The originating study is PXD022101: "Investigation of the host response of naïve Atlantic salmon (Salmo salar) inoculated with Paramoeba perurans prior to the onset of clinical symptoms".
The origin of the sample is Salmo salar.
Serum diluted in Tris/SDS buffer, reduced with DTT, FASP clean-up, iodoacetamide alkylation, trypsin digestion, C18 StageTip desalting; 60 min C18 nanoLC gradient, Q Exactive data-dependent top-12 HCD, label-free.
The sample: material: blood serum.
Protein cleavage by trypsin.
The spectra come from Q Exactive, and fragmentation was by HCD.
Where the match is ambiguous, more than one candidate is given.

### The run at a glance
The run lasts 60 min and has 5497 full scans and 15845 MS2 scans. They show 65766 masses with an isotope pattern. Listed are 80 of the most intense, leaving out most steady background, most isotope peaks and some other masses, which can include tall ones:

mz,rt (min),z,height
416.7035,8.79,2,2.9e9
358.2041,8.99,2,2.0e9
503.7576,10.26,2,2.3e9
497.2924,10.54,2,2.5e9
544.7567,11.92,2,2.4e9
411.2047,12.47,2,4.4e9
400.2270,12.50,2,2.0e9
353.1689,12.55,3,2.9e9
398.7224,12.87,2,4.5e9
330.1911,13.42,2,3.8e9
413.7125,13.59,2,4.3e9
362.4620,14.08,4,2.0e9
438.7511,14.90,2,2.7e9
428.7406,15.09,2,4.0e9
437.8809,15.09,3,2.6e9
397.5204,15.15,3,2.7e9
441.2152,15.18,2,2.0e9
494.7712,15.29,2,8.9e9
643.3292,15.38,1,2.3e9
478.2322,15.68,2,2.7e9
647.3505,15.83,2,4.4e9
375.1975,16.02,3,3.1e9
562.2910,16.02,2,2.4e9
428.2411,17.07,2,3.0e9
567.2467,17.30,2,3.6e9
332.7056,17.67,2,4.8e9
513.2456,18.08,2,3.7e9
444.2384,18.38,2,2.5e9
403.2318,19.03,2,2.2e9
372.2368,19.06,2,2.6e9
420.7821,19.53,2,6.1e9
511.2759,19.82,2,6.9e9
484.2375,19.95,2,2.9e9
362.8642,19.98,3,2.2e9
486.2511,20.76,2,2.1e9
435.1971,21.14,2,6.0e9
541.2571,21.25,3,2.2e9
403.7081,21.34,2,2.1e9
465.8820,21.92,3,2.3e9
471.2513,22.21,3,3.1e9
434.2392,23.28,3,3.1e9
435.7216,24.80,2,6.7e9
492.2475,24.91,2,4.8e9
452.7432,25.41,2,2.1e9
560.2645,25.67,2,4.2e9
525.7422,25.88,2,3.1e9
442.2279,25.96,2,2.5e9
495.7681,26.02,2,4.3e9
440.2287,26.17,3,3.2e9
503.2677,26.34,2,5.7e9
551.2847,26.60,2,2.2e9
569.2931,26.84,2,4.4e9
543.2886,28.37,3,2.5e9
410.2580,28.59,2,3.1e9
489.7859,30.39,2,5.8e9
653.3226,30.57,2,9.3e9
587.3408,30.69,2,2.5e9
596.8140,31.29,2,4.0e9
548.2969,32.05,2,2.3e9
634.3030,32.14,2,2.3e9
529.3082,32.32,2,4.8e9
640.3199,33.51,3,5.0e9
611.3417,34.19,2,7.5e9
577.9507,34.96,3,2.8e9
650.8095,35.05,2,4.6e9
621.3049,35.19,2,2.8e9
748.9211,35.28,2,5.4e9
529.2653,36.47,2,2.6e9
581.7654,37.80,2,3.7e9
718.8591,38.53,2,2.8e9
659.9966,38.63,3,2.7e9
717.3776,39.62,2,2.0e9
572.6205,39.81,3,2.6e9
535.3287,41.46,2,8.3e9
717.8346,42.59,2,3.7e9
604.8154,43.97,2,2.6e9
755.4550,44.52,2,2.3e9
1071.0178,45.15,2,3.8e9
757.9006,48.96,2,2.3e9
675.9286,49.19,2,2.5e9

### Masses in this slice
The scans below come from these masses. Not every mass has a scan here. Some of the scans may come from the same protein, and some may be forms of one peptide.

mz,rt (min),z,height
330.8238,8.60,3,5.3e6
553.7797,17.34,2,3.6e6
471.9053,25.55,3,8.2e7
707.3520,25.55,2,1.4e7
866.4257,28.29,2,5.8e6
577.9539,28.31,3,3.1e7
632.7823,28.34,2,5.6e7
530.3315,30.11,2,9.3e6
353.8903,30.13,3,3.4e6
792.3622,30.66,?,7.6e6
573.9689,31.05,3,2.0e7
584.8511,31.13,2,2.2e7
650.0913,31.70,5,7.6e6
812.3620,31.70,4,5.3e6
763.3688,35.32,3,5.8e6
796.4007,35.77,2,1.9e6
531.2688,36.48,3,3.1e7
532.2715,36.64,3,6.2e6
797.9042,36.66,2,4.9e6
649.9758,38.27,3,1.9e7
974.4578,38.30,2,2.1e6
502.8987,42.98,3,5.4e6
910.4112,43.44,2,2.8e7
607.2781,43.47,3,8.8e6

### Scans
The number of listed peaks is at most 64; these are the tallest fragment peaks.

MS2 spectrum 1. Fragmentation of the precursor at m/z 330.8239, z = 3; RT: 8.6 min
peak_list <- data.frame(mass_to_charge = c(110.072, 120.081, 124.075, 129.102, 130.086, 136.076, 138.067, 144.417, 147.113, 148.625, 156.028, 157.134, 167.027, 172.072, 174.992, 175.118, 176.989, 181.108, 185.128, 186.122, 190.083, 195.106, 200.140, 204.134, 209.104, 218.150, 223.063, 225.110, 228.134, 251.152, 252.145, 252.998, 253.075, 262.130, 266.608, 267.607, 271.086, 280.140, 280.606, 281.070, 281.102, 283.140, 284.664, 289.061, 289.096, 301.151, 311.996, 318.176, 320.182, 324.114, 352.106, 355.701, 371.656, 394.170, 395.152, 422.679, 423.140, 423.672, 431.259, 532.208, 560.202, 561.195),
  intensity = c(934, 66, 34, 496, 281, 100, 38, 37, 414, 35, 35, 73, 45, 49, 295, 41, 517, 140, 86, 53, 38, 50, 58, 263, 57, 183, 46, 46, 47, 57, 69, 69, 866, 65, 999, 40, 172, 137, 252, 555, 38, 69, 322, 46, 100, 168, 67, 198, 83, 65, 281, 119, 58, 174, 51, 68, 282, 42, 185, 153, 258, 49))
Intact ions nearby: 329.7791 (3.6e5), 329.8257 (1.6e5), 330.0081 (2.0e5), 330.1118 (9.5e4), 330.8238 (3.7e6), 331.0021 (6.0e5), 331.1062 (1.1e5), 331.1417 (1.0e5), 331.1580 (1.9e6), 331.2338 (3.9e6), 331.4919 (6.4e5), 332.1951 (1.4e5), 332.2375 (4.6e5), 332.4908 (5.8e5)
Peak annotations: 147.113 = y1 | 204.134 = y2 | 318.176 = y3 | 431.259 = y4 | 284.664 = y5^2+ | 320.182 = y6^2+ | 355.701 = y7^2+ | 281.070 = b2 | 352.106 = b3 | 423.140 = b4 | 560.202 = b5 | 280.606 = b5^2+ | 394.170 = b7^2+ | 422.679 = b8^2+ | 129.102 = y1-18 | 130.086 = y1-17 | 186.122 = y2-18 | 301.151 = y3-17 | 253.075 = a2 | 324.114 = a3 | 395.152 = a4 | 532.208 = a5 | 172.072 = internal NG | 181.108 = internal HA-28 | 200.140 = internal LN-28 | 209.104 = internal HA | 228.134 = internal LN | 251.152 = internal HL | 280.140 = internal HAA | 110.072 = imm. H
Assignment: C(+39.99)HAAHLNGK - moderate
Protein: Fibrinogen gamma chain (fgg, A0A1S3RF10), if the peptide is right

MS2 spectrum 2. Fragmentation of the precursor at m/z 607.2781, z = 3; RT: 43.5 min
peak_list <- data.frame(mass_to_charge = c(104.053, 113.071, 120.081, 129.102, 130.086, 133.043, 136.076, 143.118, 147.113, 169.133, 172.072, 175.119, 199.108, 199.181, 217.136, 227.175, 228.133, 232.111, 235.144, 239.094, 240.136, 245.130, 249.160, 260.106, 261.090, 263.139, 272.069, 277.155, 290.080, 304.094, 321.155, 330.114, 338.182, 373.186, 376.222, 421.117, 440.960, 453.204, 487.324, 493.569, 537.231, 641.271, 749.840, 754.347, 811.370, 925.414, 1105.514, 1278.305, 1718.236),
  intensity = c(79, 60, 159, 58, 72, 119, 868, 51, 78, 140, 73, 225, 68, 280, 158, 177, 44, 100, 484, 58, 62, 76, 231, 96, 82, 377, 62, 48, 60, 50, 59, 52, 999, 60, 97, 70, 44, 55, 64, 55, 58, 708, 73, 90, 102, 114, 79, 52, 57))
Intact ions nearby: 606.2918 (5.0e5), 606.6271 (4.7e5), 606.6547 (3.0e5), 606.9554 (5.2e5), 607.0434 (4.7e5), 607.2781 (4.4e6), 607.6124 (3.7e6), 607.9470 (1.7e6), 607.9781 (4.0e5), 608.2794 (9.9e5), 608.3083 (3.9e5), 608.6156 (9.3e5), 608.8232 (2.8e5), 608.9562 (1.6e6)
Peak annotations: 175.119 = y1 | 338.182 = y2 | 453.204 = y3 | 641.271 = y5 | 754.347 = y6 | 811.370 = y7 | 925.414 = y8 | 263.139 = b2 | 376.222 = b3 | 321.155 = y2-17 | 245.130 = b2-18 | 235.144 = a2 | 172.072 = internal NG | 228.133 = internal GIG | 232.111 = internal C(+57.02)V-28 | 249.160 = internal YL-28 | 260.106 = internal C(+57.02)V | 261.090 = internal ME | 272.069 = internal EC(+57.02)-18 | 277.155 = internal YL | 290.080 = internal EC(+57.02) | 304.094 = internal GMD | 421.117 = internal MEC(+57.02) | 104.053 = imm. M | 133.043 = imm. C(cam) | 136.076 = imm. Y
Assignment: VYLMEC(+57.02)VNGIGMDYR - very strong
Protein: Plasminogen (plg, A0A1S3S8H0)

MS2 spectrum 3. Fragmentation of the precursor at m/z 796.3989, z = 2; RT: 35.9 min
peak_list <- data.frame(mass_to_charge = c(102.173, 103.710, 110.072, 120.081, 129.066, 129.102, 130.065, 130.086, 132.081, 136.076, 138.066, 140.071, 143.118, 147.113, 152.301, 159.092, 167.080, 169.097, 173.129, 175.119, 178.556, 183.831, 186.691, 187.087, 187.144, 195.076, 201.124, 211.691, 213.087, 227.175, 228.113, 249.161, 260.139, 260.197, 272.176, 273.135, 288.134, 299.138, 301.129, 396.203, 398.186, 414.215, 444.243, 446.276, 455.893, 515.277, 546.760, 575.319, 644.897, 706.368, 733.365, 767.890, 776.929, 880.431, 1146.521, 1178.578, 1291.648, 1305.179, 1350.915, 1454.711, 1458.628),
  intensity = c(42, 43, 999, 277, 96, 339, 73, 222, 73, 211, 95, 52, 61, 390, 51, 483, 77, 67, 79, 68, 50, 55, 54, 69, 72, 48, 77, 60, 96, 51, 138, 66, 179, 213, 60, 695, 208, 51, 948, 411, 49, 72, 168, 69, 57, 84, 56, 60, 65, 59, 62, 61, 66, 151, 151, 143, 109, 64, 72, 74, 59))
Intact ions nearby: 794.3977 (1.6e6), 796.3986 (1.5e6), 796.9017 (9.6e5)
Peak annotations: 147.113 = y1 | 260.197 = y2 | 446.276 = y3 | 575.319 = y4 | 1178.578 = y9 | 301.129 = b2 | 414.215 = b3 | 1146.521 = b9 | 129.102 = y1-18 | 130.086 = y1-17 | 396.203 = b3-18 | 273.135 = a2 | 444.243 = internal LTQT | 110.072 = imm. H | 136.076 = imm. Y | 159.092 = imm. W
Assignment: HYLTQTC(+57.02)IEWLK - very strong
Protein: MHC class I antigen (Sasa-ULA, A7KIK0)

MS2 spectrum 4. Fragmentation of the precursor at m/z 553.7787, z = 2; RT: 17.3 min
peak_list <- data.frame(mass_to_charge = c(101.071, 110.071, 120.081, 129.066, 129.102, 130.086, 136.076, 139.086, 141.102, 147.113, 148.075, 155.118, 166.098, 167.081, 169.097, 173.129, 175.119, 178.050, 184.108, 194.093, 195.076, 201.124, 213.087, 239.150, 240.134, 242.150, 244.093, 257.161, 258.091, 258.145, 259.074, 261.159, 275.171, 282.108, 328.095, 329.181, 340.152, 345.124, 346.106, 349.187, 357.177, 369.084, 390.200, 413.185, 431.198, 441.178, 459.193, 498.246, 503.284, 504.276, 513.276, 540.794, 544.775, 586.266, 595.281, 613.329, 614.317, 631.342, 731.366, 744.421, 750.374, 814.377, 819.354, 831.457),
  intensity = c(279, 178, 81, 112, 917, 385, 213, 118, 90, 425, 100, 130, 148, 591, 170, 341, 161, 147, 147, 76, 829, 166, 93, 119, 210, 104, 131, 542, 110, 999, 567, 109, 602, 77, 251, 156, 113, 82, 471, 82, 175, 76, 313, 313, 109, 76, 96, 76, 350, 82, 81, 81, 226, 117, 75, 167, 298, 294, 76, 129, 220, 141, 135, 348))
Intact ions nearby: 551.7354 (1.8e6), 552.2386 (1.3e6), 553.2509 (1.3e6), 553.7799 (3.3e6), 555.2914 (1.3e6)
Peak annotations: 147.113 = y1 | 275.171 = y2 | 390.200 = y3 | 503.284 = y4 | 631.342 = y5 | 744.421 = y6 | 831.457 = y7 | 129.102 = y1-18 | 130.086 = y1-17 | 257.161 = y2-18 | 258.145 = y2-17 | 613.329 = y5-18 | 614.317 = y5-17 | 258.091 = b2-18 | 259.074 = b2-17 | 345.124 = b3-18 | 346.106 = b3-17 | 459.193 = b4-17 | 586.266 = b5-18 | 814.377 = b7-18 | 101.071 = a1 | 544.775 = precursor-18^2+ | 173.129 = internal SI-28 | 201.124 = internal SI | 242.150 = internal IQ | 244.093 = internal DQ | 329.181 = internal SIQ | 357.177 = internal QLD
Assignment: QM(+15.99)SIQLDQK - very strong
Protein: Fibrinogen gamma chain (fgg, A0A1S3RF10)

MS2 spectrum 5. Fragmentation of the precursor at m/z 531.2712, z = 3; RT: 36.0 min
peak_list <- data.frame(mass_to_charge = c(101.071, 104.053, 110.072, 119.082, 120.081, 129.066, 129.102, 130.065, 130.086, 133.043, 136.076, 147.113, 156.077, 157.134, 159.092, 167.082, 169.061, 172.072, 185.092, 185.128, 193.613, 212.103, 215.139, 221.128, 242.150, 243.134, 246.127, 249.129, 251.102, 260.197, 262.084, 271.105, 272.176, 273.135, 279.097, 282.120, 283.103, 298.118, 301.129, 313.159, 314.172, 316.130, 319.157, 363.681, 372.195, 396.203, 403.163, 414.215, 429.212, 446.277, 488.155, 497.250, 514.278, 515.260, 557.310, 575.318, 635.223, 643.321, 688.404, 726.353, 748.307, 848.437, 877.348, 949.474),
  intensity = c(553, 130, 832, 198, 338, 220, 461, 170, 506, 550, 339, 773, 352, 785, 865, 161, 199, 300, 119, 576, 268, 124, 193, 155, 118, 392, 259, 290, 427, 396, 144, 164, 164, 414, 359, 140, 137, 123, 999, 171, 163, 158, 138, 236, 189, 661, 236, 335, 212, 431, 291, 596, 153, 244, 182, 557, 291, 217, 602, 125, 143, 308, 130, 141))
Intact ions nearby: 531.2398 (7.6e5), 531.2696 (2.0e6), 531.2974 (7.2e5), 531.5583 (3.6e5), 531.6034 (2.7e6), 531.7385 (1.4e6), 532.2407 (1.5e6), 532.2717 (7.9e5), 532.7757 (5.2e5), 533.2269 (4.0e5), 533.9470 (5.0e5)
Same neutral mass as scan 3, at another charge and at about the same time. The peaks in common include that scan's b2, b3, y1, y2, y3 and y4.
Peak annotations: 147.113 = y1 | 260.197 = y2 | 446.277 = y3 | 575.318 = y4 | 688.404 = y5 | 848.437 = y6 | 949.474 = y7 | 301.129 = b2 | 414.215 = b3 | 515.260 = b4 | 643.321 = b5 | 129.102 = y1-18 | 130.086 = y1-17 | 557.310 = y4-18 | 396.203 = b3-18 | 497.250 = b4-18 | 249.129 = b4-18^2+ | 313.159 = b5-18^2+ | 726.353 = b6-18 | 363.681 = b6-18^2+ | 273.135 = a2 | 215.139 = internal LT | 243.134 = internal IE | 262.084 = internal TC(+57.02) | 298.118 = internal EW-18 | 316.130 = internal EW | 403.163 = internal C(+57.02)IE | 429.212 = internal IEW | 101.071 = imm. Q | 110.072 = imm. H | 133.043 = imm. C(cam) | 136.076 = imm. Y | 159.092 = imm. W
Assignment: HYLTQTC(+57.02)IEWLK - very strong
Protein: MHC class I antigen (Sasa-ULA, A7KIK0)

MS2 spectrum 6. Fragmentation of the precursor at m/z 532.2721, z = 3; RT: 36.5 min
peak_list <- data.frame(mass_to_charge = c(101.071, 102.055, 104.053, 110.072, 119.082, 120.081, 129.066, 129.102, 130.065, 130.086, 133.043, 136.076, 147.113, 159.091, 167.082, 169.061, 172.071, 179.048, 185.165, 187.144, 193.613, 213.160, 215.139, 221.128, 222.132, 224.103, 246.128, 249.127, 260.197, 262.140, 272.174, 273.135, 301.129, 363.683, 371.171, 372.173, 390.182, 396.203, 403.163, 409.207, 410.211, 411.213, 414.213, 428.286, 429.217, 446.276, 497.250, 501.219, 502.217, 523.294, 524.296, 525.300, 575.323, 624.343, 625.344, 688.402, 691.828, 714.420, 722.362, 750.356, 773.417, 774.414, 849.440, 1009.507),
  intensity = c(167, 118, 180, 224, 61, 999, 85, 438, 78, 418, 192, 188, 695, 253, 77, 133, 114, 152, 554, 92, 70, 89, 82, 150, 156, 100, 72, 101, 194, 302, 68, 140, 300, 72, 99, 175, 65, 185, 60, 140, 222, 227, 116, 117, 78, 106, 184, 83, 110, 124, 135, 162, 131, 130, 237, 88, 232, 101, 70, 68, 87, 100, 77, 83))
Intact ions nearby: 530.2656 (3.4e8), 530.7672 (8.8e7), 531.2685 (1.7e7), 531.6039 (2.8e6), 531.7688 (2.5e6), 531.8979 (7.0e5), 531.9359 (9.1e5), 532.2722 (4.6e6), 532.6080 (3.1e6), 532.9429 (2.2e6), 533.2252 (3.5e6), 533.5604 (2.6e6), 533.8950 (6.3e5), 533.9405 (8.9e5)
Peak annotations: 147.113 = y1 | 260.197 = y2 | 446.276 = y3 | 575.323 = y4 | 688.402 = y5 | 301.129 = b2 | 414.213 = b3 | 129.102 = y1-18 | 130.086 = y1-17 | 396.203 = b3-18 | 497.250 = b4-18 | 249.127 = b4-18^2+ | 363.683 = b6-18^2+ | 273.135 = a2 | 403.163 = internal C(+57.02)IE | 101.071 = imm. Q | 102.055 = imm. E | 110.072 = imm. H | 133.043 = imm. C(cam) | 136.076 = imm. Y | 159.091 = imm. W
Assignment: HYLTQTC(+57.02)IEWLK with an M+3 precursor - very strong
Protein: MHC class I antigen (Sasa-ULA, A7KIK0)

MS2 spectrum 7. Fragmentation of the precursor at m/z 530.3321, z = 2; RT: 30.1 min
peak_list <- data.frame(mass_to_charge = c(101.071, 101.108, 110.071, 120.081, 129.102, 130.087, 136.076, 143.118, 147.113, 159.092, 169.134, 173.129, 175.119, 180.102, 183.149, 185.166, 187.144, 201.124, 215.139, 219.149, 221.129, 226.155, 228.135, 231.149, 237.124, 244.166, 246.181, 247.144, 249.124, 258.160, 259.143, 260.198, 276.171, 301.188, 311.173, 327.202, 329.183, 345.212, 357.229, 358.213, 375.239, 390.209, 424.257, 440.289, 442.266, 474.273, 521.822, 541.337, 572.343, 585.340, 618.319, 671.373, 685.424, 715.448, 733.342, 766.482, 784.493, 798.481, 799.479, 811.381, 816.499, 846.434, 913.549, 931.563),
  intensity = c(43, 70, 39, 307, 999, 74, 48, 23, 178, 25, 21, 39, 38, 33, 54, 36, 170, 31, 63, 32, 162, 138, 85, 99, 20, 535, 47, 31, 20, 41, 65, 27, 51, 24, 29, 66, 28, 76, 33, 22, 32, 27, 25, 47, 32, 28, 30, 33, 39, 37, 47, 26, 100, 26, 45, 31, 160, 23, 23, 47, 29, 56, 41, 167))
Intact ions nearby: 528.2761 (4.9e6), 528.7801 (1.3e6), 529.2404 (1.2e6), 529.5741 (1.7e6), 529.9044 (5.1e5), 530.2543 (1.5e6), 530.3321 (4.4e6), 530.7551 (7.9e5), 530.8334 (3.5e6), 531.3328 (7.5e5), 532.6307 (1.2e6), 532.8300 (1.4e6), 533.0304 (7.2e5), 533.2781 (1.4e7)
Peak annotations: 147.113 = y1 | 244.166 = y2 | 345.212 = y3 | 572.343 = y5 | 685.424 = y6 | 784.493 = y7 | 931.563 = y8 | 276.171 = b2 | 375.239 = b3 | 715.448 = b6 | 816.499 = b7 | 913.549 = b8 | 129.102 = y1-18 | 130.087 = y1-17 | 226.155 = y2-18 | 327.202 = y3-18 | 440.289 = y4-18 | 766.482 = y7-18 | 258.160 = b2-18 | 259.143 = b2-17 | 357.229 = b3-18 | 358.213 = b3-17 | 585.340 = b5-17 | 798.481 = b7-18 | 799.479 = b7-17 | 101.108 = a1 | 521.822 = precursor-17^2+ | 187.144 = internal LT-28 | 215.139 = internal LT | 219.149 = internal FV-28 | 228.135 = internal LN | 247.144 = internal FV | 311.173 = internal NLT-18 | 329.183 = internal NLT | 442.266 = internal LNLT | 474.273 = internal FVLN | 120.081 = imm. F
Assignment: KFVLNLTPK - very strong
Protein: Vascular cell adhesion protein 1 isoform X1 (LOC106598299, A0A1S3QXK6)

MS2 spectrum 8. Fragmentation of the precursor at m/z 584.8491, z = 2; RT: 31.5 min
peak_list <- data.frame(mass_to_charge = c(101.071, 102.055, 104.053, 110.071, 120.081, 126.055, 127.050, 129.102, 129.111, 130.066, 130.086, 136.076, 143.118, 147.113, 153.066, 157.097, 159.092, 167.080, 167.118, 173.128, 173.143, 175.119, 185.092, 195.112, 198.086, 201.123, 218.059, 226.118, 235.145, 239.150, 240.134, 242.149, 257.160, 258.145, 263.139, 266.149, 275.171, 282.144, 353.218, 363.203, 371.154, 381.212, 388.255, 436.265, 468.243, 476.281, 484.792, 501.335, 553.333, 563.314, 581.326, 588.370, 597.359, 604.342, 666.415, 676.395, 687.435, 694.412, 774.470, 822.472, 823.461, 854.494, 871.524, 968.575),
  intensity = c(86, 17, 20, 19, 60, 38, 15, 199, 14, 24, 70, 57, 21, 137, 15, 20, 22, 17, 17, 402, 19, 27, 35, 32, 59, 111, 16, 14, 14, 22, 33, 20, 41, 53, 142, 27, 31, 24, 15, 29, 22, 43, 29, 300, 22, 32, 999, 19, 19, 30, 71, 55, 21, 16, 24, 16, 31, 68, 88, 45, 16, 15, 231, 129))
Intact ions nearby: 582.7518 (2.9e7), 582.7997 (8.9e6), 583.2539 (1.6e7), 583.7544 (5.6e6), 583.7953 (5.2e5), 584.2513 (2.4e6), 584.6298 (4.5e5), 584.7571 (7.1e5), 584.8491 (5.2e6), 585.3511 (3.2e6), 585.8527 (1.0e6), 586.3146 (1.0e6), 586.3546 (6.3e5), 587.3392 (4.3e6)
Peak annotations: 147.113 = y1 | 275.171 = y2 | 388.255 = y3 | 501.335 = y4 | 588.370 = y5 | 687.435 = y6 | 774.470 = y7 | 871.524 = y8 | 436.265 = y8^2+ | 968.575 = y9 | 484.792 = y9^2+ | 201.123 = b2 | 581.326 = b6 | 129.102 = y1-18 | 130.086 = y1-17 | 257.160 = y2-18 | 258.145 = y2-17 | 854.494 = y8-17 | 476.281 = y9-17^2+ | 563.314 = b6-18 | 173.128 = a2 | 553.333 = a6 | 157.097 = internal PS-28 | 167.080 = internal PS-18 | 167.118 = internal PP-28 | 185.092 = internal PS | 195.112 = internal PP | 242.149 = internal LQ | 282.144 = internal PPS | 381.212 = internal VPPS | 468.243 = internal PPSVS | 597.359 = internal PSVSLL | 101.071 = imm. Q
Assignment: TVPPSVSLLQK - very strong
Protein: MHC class I antigen (Sasa-ULA, A7KIK0)

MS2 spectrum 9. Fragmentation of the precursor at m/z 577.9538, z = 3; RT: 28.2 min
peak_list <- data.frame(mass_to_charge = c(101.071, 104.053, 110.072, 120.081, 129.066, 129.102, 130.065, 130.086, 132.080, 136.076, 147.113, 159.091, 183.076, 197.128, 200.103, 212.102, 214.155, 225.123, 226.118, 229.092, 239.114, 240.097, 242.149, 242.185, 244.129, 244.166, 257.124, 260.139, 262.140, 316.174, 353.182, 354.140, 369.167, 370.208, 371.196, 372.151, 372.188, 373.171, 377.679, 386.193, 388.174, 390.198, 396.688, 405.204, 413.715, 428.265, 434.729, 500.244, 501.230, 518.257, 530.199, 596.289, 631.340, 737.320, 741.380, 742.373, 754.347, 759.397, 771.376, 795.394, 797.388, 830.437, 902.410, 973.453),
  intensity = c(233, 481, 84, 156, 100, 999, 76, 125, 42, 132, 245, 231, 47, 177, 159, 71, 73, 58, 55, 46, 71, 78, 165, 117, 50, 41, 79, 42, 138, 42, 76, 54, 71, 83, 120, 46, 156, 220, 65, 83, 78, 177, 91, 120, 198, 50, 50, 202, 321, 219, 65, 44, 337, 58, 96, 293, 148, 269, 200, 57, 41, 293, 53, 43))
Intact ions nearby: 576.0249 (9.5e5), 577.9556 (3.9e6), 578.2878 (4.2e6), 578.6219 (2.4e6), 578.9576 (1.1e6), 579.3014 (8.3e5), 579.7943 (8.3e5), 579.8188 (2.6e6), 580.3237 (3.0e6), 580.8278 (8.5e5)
Peak annotations: 147.113 = y1 | 262.140 = y2 | 390.198 = y3 | 518.257 = y4 | 631.340 = y5 | 316.174 = y5^2+ | 759.397 = y6 | 830.437 = y7 | 242.185 = b2 | 428.265 = b3 | 771.376 = b6 | 386.193 = b6^2+ | 902.410 = b7 | 973.453 = b8 | 129.102 = y1-18 | 130.086 = y1-17 | 244.129 = y2-18 | 372.188 = y3-18 | 373.171 = y3-17 | 500.244 = y4-18 | 501.230 = y4-17 | 741.380 = y6-18 | 742.373 = y6-17 | 371.196 = y6-18^2+ | 737.320 = y12-17^2+ | 754.347 = b6-17 | 377.679 = b6-17^2+ | 200.103 = internal AQ | 214.155 = internal QI-28 | 229.092 = internal NN | 242.149 = internal QI | 257.124 = internal QQ | 370.208 = internal QIQ | 372.151 = internal QQD | 530.199 = internal WDNN | 101.071 = imm. Q | 104.053 = imm. M | 159.091 = imm. W
Assignment: LKWDNNMAQIQQDK - very strong
Protein: MHC class I antigen (Sasa-ULA, A7KIK0)

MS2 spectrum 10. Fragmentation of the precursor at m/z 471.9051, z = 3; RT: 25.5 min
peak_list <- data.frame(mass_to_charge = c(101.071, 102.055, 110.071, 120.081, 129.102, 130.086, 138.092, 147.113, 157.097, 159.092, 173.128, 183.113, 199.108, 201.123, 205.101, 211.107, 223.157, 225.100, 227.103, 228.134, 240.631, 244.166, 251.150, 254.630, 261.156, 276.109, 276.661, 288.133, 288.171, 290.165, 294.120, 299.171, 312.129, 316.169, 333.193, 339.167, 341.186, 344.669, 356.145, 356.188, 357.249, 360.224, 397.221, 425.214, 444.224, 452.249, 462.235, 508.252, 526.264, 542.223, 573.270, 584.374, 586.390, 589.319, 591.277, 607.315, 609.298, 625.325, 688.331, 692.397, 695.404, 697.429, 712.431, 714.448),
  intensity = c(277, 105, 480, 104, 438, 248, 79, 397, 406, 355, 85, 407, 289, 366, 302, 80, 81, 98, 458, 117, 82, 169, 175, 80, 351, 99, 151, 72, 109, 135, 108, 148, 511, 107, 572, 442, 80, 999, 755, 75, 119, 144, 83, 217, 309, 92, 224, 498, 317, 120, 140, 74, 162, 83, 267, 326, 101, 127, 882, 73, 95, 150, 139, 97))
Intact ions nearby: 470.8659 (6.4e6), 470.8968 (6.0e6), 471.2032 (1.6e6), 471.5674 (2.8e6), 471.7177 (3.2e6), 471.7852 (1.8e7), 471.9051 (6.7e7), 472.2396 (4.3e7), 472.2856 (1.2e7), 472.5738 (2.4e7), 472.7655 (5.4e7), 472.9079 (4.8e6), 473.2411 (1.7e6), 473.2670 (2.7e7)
Peak annotations: 147.113 = y1 | 333.193 = y2 | 462.235 = y3 | 591.277 = y4 | 688.331 = y5 | 344.669 = y5^2+ | 312.129 = b3 | 425.214 = b4 | 526.264 = b5 | 625.325 = b6 | 129.102 = y1-18 | 130.086 = y1-17 | 316.169 = y2-17 | 444.224 = y3-18 | 573.270 = y4-18 | 294.120 = b3-18 | 508.252 = b5-18 | 254.630 = b5-18^2+ | 607.315 = b6-18 | 397.221 = a4 | 173.128 = internal TV-28 | 183.113 = internal TV-18 | 199.108 = internal TP | 201.123 = internal TV | 223.157 = internal HL-28 | 225.100 = internal SH | 227.103 = internal PE | 251.150 = internal HL | 356.145 = internal PEE | 542.223 = internal PEEW | 102.055 = imm. E | 110.071 = imm. H | 159.092 = imm. W
Assignment: SSHLTVTPEEWK - very strong
Protein: MHC class I antigen (Sasa-ULA, A7KIK0)

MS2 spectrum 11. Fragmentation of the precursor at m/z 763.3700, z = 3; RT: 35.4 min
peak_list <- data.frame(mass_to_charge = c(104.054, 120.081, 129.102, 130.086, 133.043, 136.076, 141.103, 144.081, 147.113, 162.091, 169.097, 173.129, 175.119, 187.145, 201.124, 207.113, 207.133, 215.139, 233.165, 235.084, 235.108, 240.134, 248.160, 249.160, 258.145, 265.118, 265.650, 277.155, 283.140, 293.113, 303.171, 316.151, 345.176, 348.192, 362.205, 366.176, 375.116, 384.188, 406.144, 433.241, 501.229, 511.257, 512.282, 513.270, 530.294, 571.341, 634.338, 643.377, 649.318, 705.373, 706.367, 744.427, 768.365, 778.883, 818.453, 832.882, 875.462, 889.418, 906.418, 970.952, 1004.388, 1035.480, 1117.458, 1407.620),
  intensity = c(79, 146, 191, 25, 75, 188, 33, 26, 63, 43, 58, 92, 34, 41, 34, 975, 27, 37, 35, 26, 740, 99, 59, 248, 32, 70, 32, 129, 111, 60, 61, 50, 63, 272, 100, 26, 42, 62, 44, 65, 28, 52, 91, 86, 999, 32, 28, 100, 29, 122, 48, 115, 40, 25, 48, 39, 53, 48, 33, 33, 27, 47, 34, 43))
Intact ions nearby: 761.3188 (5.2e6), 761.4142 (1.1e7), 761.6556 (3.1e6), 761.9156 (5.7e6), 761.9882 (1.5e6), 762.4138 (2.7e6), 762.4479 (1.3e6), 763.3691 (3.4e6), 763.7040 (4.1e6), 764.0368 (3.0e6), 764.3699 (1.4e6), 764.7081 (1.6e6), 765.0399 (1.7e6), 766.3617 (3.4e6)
Peak annotations: 147.113 = y1 | 248.160 = y2 | 362.205 = y3 | 433.241 = y4 | 530.294 = y5 | 265.650 = y5^2+ | 643.377 = y6 | 744.427 = y7 | 875.462 = y8 | 1035.480 = y9 | 1407.620 = y12 | 768.365 = y13^2+ | 832.882 = y14^2+ | 889.418 = y15^2+ | 970.952 = y16^2+ | 235.108 = b2 | 348.192 = b3 | 511.257 = b4 | 129.102 = y1-18 | 130.086 = y1-17 | 345.176 = y3-17 | 512.282 = y5-18 | 513.270 = y5-17 | 207.113 = a2 | 141.103 = internal PA-28 | 169.097 = internal PA | 187.145 = internal TI-28 | 215.139 = internal TI | 240.134 = internal EK-18 | 249.160 = internal IY-28 | 258.145 = internal EK | 277.155 = internal IY | 283.140 = internal PAN | 384.188 = internal PANT | 501.229 = internal EKDQ | 104.054 = imm. M | 120.081 = imm. F | 133.043 = imm. C(cam) | 136.076 = imm. Y
Assignment: SFIYIEKDQEC(+57.02)MTIPANTK - very strong
Protein: Plasminogen (plg, A0A1S3S8H0)

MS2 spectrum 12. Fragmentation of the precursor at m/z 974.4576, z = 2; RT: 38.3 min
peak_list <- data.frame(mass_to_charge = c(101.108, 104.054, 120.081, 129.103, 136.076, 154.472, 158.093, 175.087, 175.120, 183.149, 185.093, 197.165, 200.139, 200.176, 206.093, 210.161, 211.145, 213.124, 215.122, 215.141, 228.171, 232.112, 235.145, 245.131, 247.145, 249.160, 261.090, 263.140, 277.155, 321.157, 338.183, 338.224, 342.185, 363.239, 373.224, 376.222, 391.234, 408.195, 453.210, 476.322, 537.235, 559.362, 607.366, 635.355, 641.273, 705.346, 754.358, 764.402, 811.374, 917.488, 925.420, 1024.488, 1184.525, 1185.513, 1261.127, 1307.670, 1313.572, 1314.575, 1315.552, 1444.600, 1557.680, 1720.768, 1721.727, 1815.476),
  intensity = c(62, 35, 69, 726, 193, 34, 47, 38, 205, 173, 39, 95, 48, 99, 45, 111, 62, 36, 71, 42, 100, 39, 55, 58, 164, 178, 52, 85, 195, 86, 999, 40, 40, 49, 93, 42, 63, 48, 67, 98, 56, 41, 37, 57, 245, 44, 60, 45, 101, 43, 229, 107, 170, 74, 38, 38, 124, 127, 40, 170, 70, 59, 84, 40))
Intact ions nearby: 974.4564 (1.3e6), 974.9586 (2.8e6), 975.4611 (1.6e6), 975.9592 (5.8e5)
Compared with scan 2, the neutral mass is about 128.09 Da heavier. The peaks in common include that scan's y1, y2, y3, y5, y6, y7 and y8. Moved by the same mass: scan 2's b2 to 391.234 (b3 here).
Peak annotations: 175.120 = y1 | 338.183 = y2 | 453.210 = y3 | 641.273 = y5 | 754.358 = y6 | 811.374 = y7 | 925.420 = y8 | 1024.488 = y9 | 1184.525 = y10 | 1313.572 = y11 | 1444.600 = y12 | 1557.680 = y13 | 1720.768 = y14 | 228.171 = b2 | 391.234 = b3 | 635.355 = b5 | 764.402 = b6 | 1307.670 = b11 | 158.093 = y1-17 | 321.157 = y2-17 | 210.161 = b2-18 | 211.145 = b2-17 | 373.224 = b3-18 | 101.108 = a1 | 200.176 = a2 | 363.239 = a3 | 607.366 = a5 | 235.145 = internal VY-28 | 245.131 = internal LM | 249.160 = internal YL-28 | 261.090 = internal ME | 263.140 = internal VY | 277.155 = internal YL | 376.222 = internal VYL | 408.195 = internal YLM | 537.235 = internal YLME | 104.054 = imm. M | 136.076 = imm. Y | 1314.575 = y11 isotope
Assignment: KVYLMEC(+57.02)VNGIGMDYR - very strong
Protein: Plasminogen (plg, A0A1S3S8H0)

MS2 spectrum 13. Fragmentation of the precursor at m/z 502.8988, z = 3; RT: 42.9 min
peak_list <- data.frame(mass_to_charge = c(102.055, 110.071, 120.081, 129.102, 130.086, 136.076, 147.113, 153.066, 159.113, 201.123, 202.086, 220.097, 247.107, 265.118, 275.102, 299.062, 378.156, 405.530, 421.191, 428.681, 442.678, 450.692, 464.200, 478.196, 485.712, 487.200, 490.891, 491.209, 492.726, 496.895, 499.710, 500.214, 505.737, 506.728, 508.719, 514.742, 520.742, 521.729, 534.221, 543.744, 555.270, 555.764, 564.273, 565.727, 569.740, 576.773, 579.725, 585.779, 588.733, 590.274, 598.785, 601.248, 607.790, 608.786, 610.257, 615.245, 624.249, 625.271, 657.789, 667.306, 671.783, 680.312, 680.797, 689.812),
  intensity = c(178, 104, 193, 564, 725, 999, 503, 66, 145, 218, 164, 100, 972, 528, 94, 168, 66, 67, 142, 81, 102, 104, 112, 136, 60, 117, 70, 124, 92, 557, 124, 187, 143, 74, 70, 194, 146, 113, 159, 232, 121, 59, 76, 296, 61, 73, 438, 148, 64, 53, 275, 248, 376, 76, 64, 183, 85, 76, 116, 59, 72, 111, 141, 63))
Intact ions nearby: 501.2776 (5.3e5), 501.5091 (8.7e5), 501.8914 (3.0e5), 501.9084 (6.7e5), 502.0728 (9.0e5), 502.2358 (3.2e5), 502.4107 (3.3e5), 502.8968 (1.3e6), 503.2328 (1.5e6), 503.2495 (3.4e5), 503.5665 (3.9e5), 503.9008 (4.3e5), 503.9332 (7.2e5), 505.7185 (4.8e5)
Peak annotations: 147.113 = y1 | 514.742 = y9^2+ | 564.273 = y10^2+ | 607.790 = y11^2+ | 405.530 = y11^3+ | 129.102 = y1-18 | 130.086 = y1-17 | 505.737 = y9-18^2+ | 555.270 = y10-18^2+ | 555.764 = y10-17^2+ | 598.785 = y11-18^2+ | 680.312 = y12-18^2+ | 680.797 = y12-17^2+ | 275.102 = b2-18 | 102.055 = a1 | 265.118 = a2 | 496.895 = precursor-18^3+ | 201.123 = internal TV | 136.076 = imm. Y
Assignment: EYSVGTVLEC(+57.02)AIK with a calcium ion in place of two protons (+37.947 Da) (unlocalised) - very weak
Protein: Plasminogen (plg, A0A1S3S8H0), if the peptide is right

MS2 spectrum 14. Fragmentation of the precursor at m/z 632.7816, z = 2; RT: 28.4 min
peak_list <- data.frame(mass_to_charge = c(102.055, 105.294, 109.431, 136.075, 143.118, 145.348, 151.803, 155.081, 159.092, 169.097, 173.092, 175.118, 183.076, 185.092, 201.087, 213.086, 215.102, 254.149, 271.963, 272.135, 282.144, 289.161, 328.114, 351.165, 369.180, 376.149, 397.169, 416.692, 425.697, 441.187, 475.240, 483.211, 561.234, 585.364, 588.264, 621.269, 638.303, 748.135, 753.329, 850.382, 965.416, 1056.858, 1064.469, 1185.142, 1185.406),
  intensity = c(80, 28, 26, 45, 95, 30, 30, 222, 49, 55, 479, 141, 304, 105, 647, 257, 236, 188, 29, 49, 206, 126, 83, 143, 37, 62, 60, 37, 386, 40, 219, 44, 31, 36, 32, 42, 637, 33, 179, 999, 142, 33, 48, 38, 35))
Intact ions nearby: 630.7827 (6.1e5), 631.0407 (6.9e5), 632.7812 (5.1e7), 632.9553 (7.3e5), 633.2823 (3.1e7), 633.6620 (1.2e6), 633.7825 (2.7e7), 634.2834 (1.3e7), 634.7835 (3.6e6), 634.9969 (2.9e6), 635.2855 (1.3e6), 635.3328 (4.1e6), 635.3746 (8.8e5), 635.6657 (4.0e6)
Peak annotations: 175.118 = y1 | 289.161 = y2 | 475.240 = y3 | 638.303 = y4 | 753.329 = y5 | 850.382 = y6 | 425.697 = y6^2+ | 965.416 = y7 | 483.211 = y7^2+ | 1064.469 = y8 | 201.087 = b2 | 272.135 = y2-17 | 416.692 = y6-18^2+ | 183.076 = b2-18 | 282.144 = b3-18 | 397.169 = b4-18 | 102.055 = a1 | 173.092 = a2 | 185.092 = internal DP-28 | 213.086 = internal DP | 215.102 = internal VD | 328.114 = internal DPD | 376.149 = internal PDY | 136.075 = imm. Y | 159.092 = imm. W
Assignment: EAVDPDYWNR - very strong
Protein: MHC class I antigen (Sasa-ULA, A7KIK0)

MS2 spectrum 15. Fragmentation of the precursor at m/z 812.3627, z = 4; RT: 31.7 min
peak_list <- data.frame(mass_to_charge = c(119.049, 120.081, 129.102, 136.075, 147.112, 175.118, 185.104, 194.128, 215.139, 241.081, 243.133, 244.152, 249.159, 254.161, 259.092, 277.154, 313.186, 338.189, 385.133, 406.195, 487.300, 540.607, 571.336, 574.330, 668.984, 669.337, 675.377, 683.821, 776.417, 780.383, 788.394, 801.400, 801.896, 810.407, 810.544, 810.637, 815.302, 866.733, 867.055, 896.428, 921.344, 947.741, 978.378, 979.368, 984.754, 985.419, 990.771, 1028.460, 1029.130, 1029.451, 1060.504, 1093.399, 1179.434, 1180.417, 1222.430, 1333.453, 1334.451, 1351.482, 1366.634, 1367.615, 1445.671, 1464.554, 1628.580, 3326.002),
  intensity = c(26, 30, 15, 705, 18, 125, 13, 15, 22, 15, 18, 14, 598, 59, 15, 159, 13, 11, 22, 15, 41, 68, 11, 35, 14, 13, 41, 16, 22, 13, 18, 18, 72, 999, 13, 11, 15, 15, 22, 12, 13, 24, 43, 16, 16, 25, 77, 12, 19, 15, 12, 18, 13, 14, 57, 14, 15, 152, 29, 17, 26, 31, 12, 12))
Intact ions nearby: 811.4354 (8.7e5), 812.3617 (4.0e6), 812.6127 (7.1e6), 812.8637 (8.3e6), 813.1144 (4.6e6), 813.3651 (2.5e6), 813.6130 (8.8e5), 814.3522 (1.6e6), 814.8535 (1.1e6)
Peak annotations: 175.118 = y1 | 487.300 = y4 | 244.152 = y4^2+ | 574.330 = y5 | 675.377 = y6 | 338.189 = y6^2+ | 776.417 = y7 | 1366.634 = y11 | 683.821 = y11^2+ | 810.407 = y13^2+ | 540.607 = y13^3+ | 896.428 = y15^2+ | 947.741 = y23^3+ | 990.771 = y24^3+ | 1028.460 = y25^3+ | 277.154 = b2 | 406.195 = b3 | 801.400 = y13-18^2+ | 801.896 = y13-17^2+ | 249.159 = a2 | 215.139 = internal LE-28 | 241.081 = internal EE-18 | 243.133 = internal LE | 254.161 = internal PR | 259.092 = internal EE | 313.186 = internal PSK | 385.133 = internal PDGD | 120.081 = imm. F | 136.075 = imm. Y
Assignment: YLEEDYC(+57.02)RNPDGDPRPWC(+57.02)FTTSPSKR - strong
Protein: Plasminogen (plg, A0A1S3S8H0)

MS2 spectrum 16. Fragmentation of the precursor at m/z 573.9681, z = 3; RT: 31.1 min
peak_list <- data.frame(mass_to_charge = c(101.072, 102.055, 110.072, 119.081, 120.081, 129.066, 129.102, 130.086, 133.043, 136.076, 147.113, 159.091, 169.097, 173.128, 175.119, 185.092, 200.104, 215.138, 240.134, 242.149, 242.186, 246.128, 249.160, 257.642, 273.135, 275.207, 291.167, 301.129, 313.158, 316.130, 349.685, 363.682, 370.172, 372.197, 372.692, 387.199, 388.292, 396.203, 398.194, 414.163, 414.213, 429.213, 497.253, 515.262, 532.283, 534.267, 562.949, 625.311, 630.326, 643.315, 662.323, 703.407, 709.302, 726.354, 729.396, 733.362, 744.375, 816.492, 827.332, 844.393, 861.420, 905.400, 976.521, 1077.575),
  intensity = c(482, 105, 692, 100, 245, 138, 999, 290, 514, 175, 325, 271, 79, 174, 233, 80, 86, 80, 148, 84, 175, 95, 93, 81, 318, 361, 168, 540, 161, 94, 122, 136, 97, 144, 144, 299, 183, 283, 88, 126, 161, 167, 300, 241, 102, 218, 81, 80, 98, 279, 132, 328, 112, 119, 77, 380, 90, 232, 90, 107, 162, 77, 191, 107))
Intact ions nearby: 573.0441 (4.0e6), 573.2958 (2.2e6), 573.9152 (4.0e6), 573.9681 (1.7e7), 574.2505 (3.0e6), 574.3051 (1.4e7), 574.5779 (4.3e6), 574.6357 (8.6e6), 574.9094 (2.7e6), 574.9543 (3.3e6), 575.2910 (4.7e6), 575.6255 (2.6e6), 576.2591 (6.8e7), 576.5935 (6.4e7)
Against scan 5, this peptide measures about 128.09 Da heavier. Recurring here: scan 5's b2, b3, b4, b5 and y1. Shifted by that mass: scan 5's y2 to 388.292 (y3 here), y4 to 703.407 (y5 here), y5 to 816.492 (y6 here), y6 to 976.521 (y7 here), y7 to 1077.575 (y8 here).
Peak annotations: 147.113 = y1 | 275.207 = y2 | 388.292 = y3 | 703.407 = y5 | 816.492 = y6 | 976.521 = y7 | 1077.575 = y8 | 301.129 = b2 | 414.213 = b3 | 515.262 = b4 | 643.315 = b5 | 744.375 = b6 | 372.692 = b6^2+ | 129.102 = y1-18 | 130.086 = y1-17 | 396.203 = b3-18 | 497.253 = b4-18 | 625.311 = b5-18 | 313.158 = b5-18^2+ | 726.354 = b6-18 | 363.682 = b6-18^2+ | 273.135 = a2 | 215.138 = internal LT | 242.186 = internal LK | 316.130 = internal EW | 429.213 = internal IEW | 101.072 = imm. Q | 102.055 = imm. E | 110.072 = imm. H | 133.043 = imm. C(cam) | 136.076 = imm. Y | 159.091 = imm. W
Assignment: HYLTQTC(+57.02)IEWLKK - very strong
Protein: MHC class I antigen (Sasa-ULA, A7KIK0)
Another precursor seems to contribute: QKQYVVLQAQFPDR (3+, m/z 573.98): 175.119 = y1 | 387.199 = y3 | 534.267 = y4 | 662.323 = y5 | 733.362 = y6 | 861.420 = y7

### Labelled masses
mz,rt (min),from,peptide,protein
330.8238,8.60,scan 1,C(+39.99)HAAHLNGK (uncertain),"fgg, if the peptide is right"
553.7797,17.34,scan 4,QM(+15.99)SIQLDQK,fgg
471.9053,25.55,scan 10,SSHLTVTPEEWK,Sasa-ULA
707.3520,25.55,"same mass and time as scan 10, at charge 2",SSHLTVTPEEWK,Sasa-ULA
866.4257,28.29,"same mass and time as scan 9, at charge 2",LKWDNNMAQIQQDK,Sasa-ULA
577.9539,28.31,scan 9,LKWDNNMAQIQQDK,Sasa-ULA
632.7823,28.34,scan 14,EAVDPDYWNR,Sasa-ULA
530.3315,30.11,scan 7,KFVLNLTPK,Vascular cell adhesion protein 1 isoform X1 (A0A1S3QXK6)
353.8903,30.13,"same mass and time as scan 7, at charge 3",KFVLNLTPK,Vascular cell adhesion protein 1 isoform X1 (A0A1S3QXK6)
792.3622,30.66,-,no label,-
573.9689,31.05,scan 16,HYLTQTC(+57.02)IEWLKK,Sasa-ULA
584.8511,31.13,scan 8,TVPPSVSLLQK,Sasa-ULA
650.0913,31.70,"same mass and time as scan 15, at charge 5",YLEEDYC(+57.02)RNPDGDPRPWC(+57.02)FTTSPSKR,plg
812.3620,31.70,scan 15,YLEEDYC(+57.02)RNPDGDPRPWC(+57.02)FTTSPSKR,plg
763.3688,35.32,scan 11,SFIYIEKDQEC(+57.02)MTIPANTK,plg
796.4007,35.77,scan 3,HYLTQTC(+57.02)IEWLK,Sasa-ULA
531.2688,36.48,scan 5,HYLTQTC(+57.02)IEWLK,Sasa-ULA
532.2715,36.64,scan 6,HYLTQTC(+57.02)IEWLK with an M+3 precursor,Sasa-ULA
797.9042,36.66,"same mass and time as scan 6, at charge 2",HYLTQTC(+57.02)IEWLK with an M+3 precursor,Sasa-ULA
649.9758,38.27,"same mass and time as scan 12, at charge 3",KVYLMEC(+57.02)VNGIGMDYR,plg
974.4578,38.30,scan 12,KVYLMEC(+57.02)VNGIGMDYR,plg
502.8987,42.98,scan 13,"EYSVGTVLEC(+57.02)AIK, carrying a calcium ion in place of two protons (+37.947 Da) at an undetermined site (only a guess)","plg, if the peptide is right"
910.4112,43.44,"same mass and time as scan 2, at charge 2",VYLMEC(+57.02)VNGIGMDYR,plg
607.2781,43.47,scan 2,VYLMEC(+57.02)VNGIGMDYR,plg

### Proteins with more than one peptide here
- Scans 2, 11, 12 and 15: 4 peptides of Plasminogen (plg, A0A1S3S8H0). These scans cover residues 62-80, 96-111 and 227-252 of its 805 residues. Scan 13 may belong here too.
- Scans 3, 5, 6, 8, 9, 10, 14 and 16: 6 peptides of MHC class I antigen (Sasa-ULA, A7KIK0). These scans cover residues 69-78, 160-186, 198-208 and 257-268 of its 325 residues.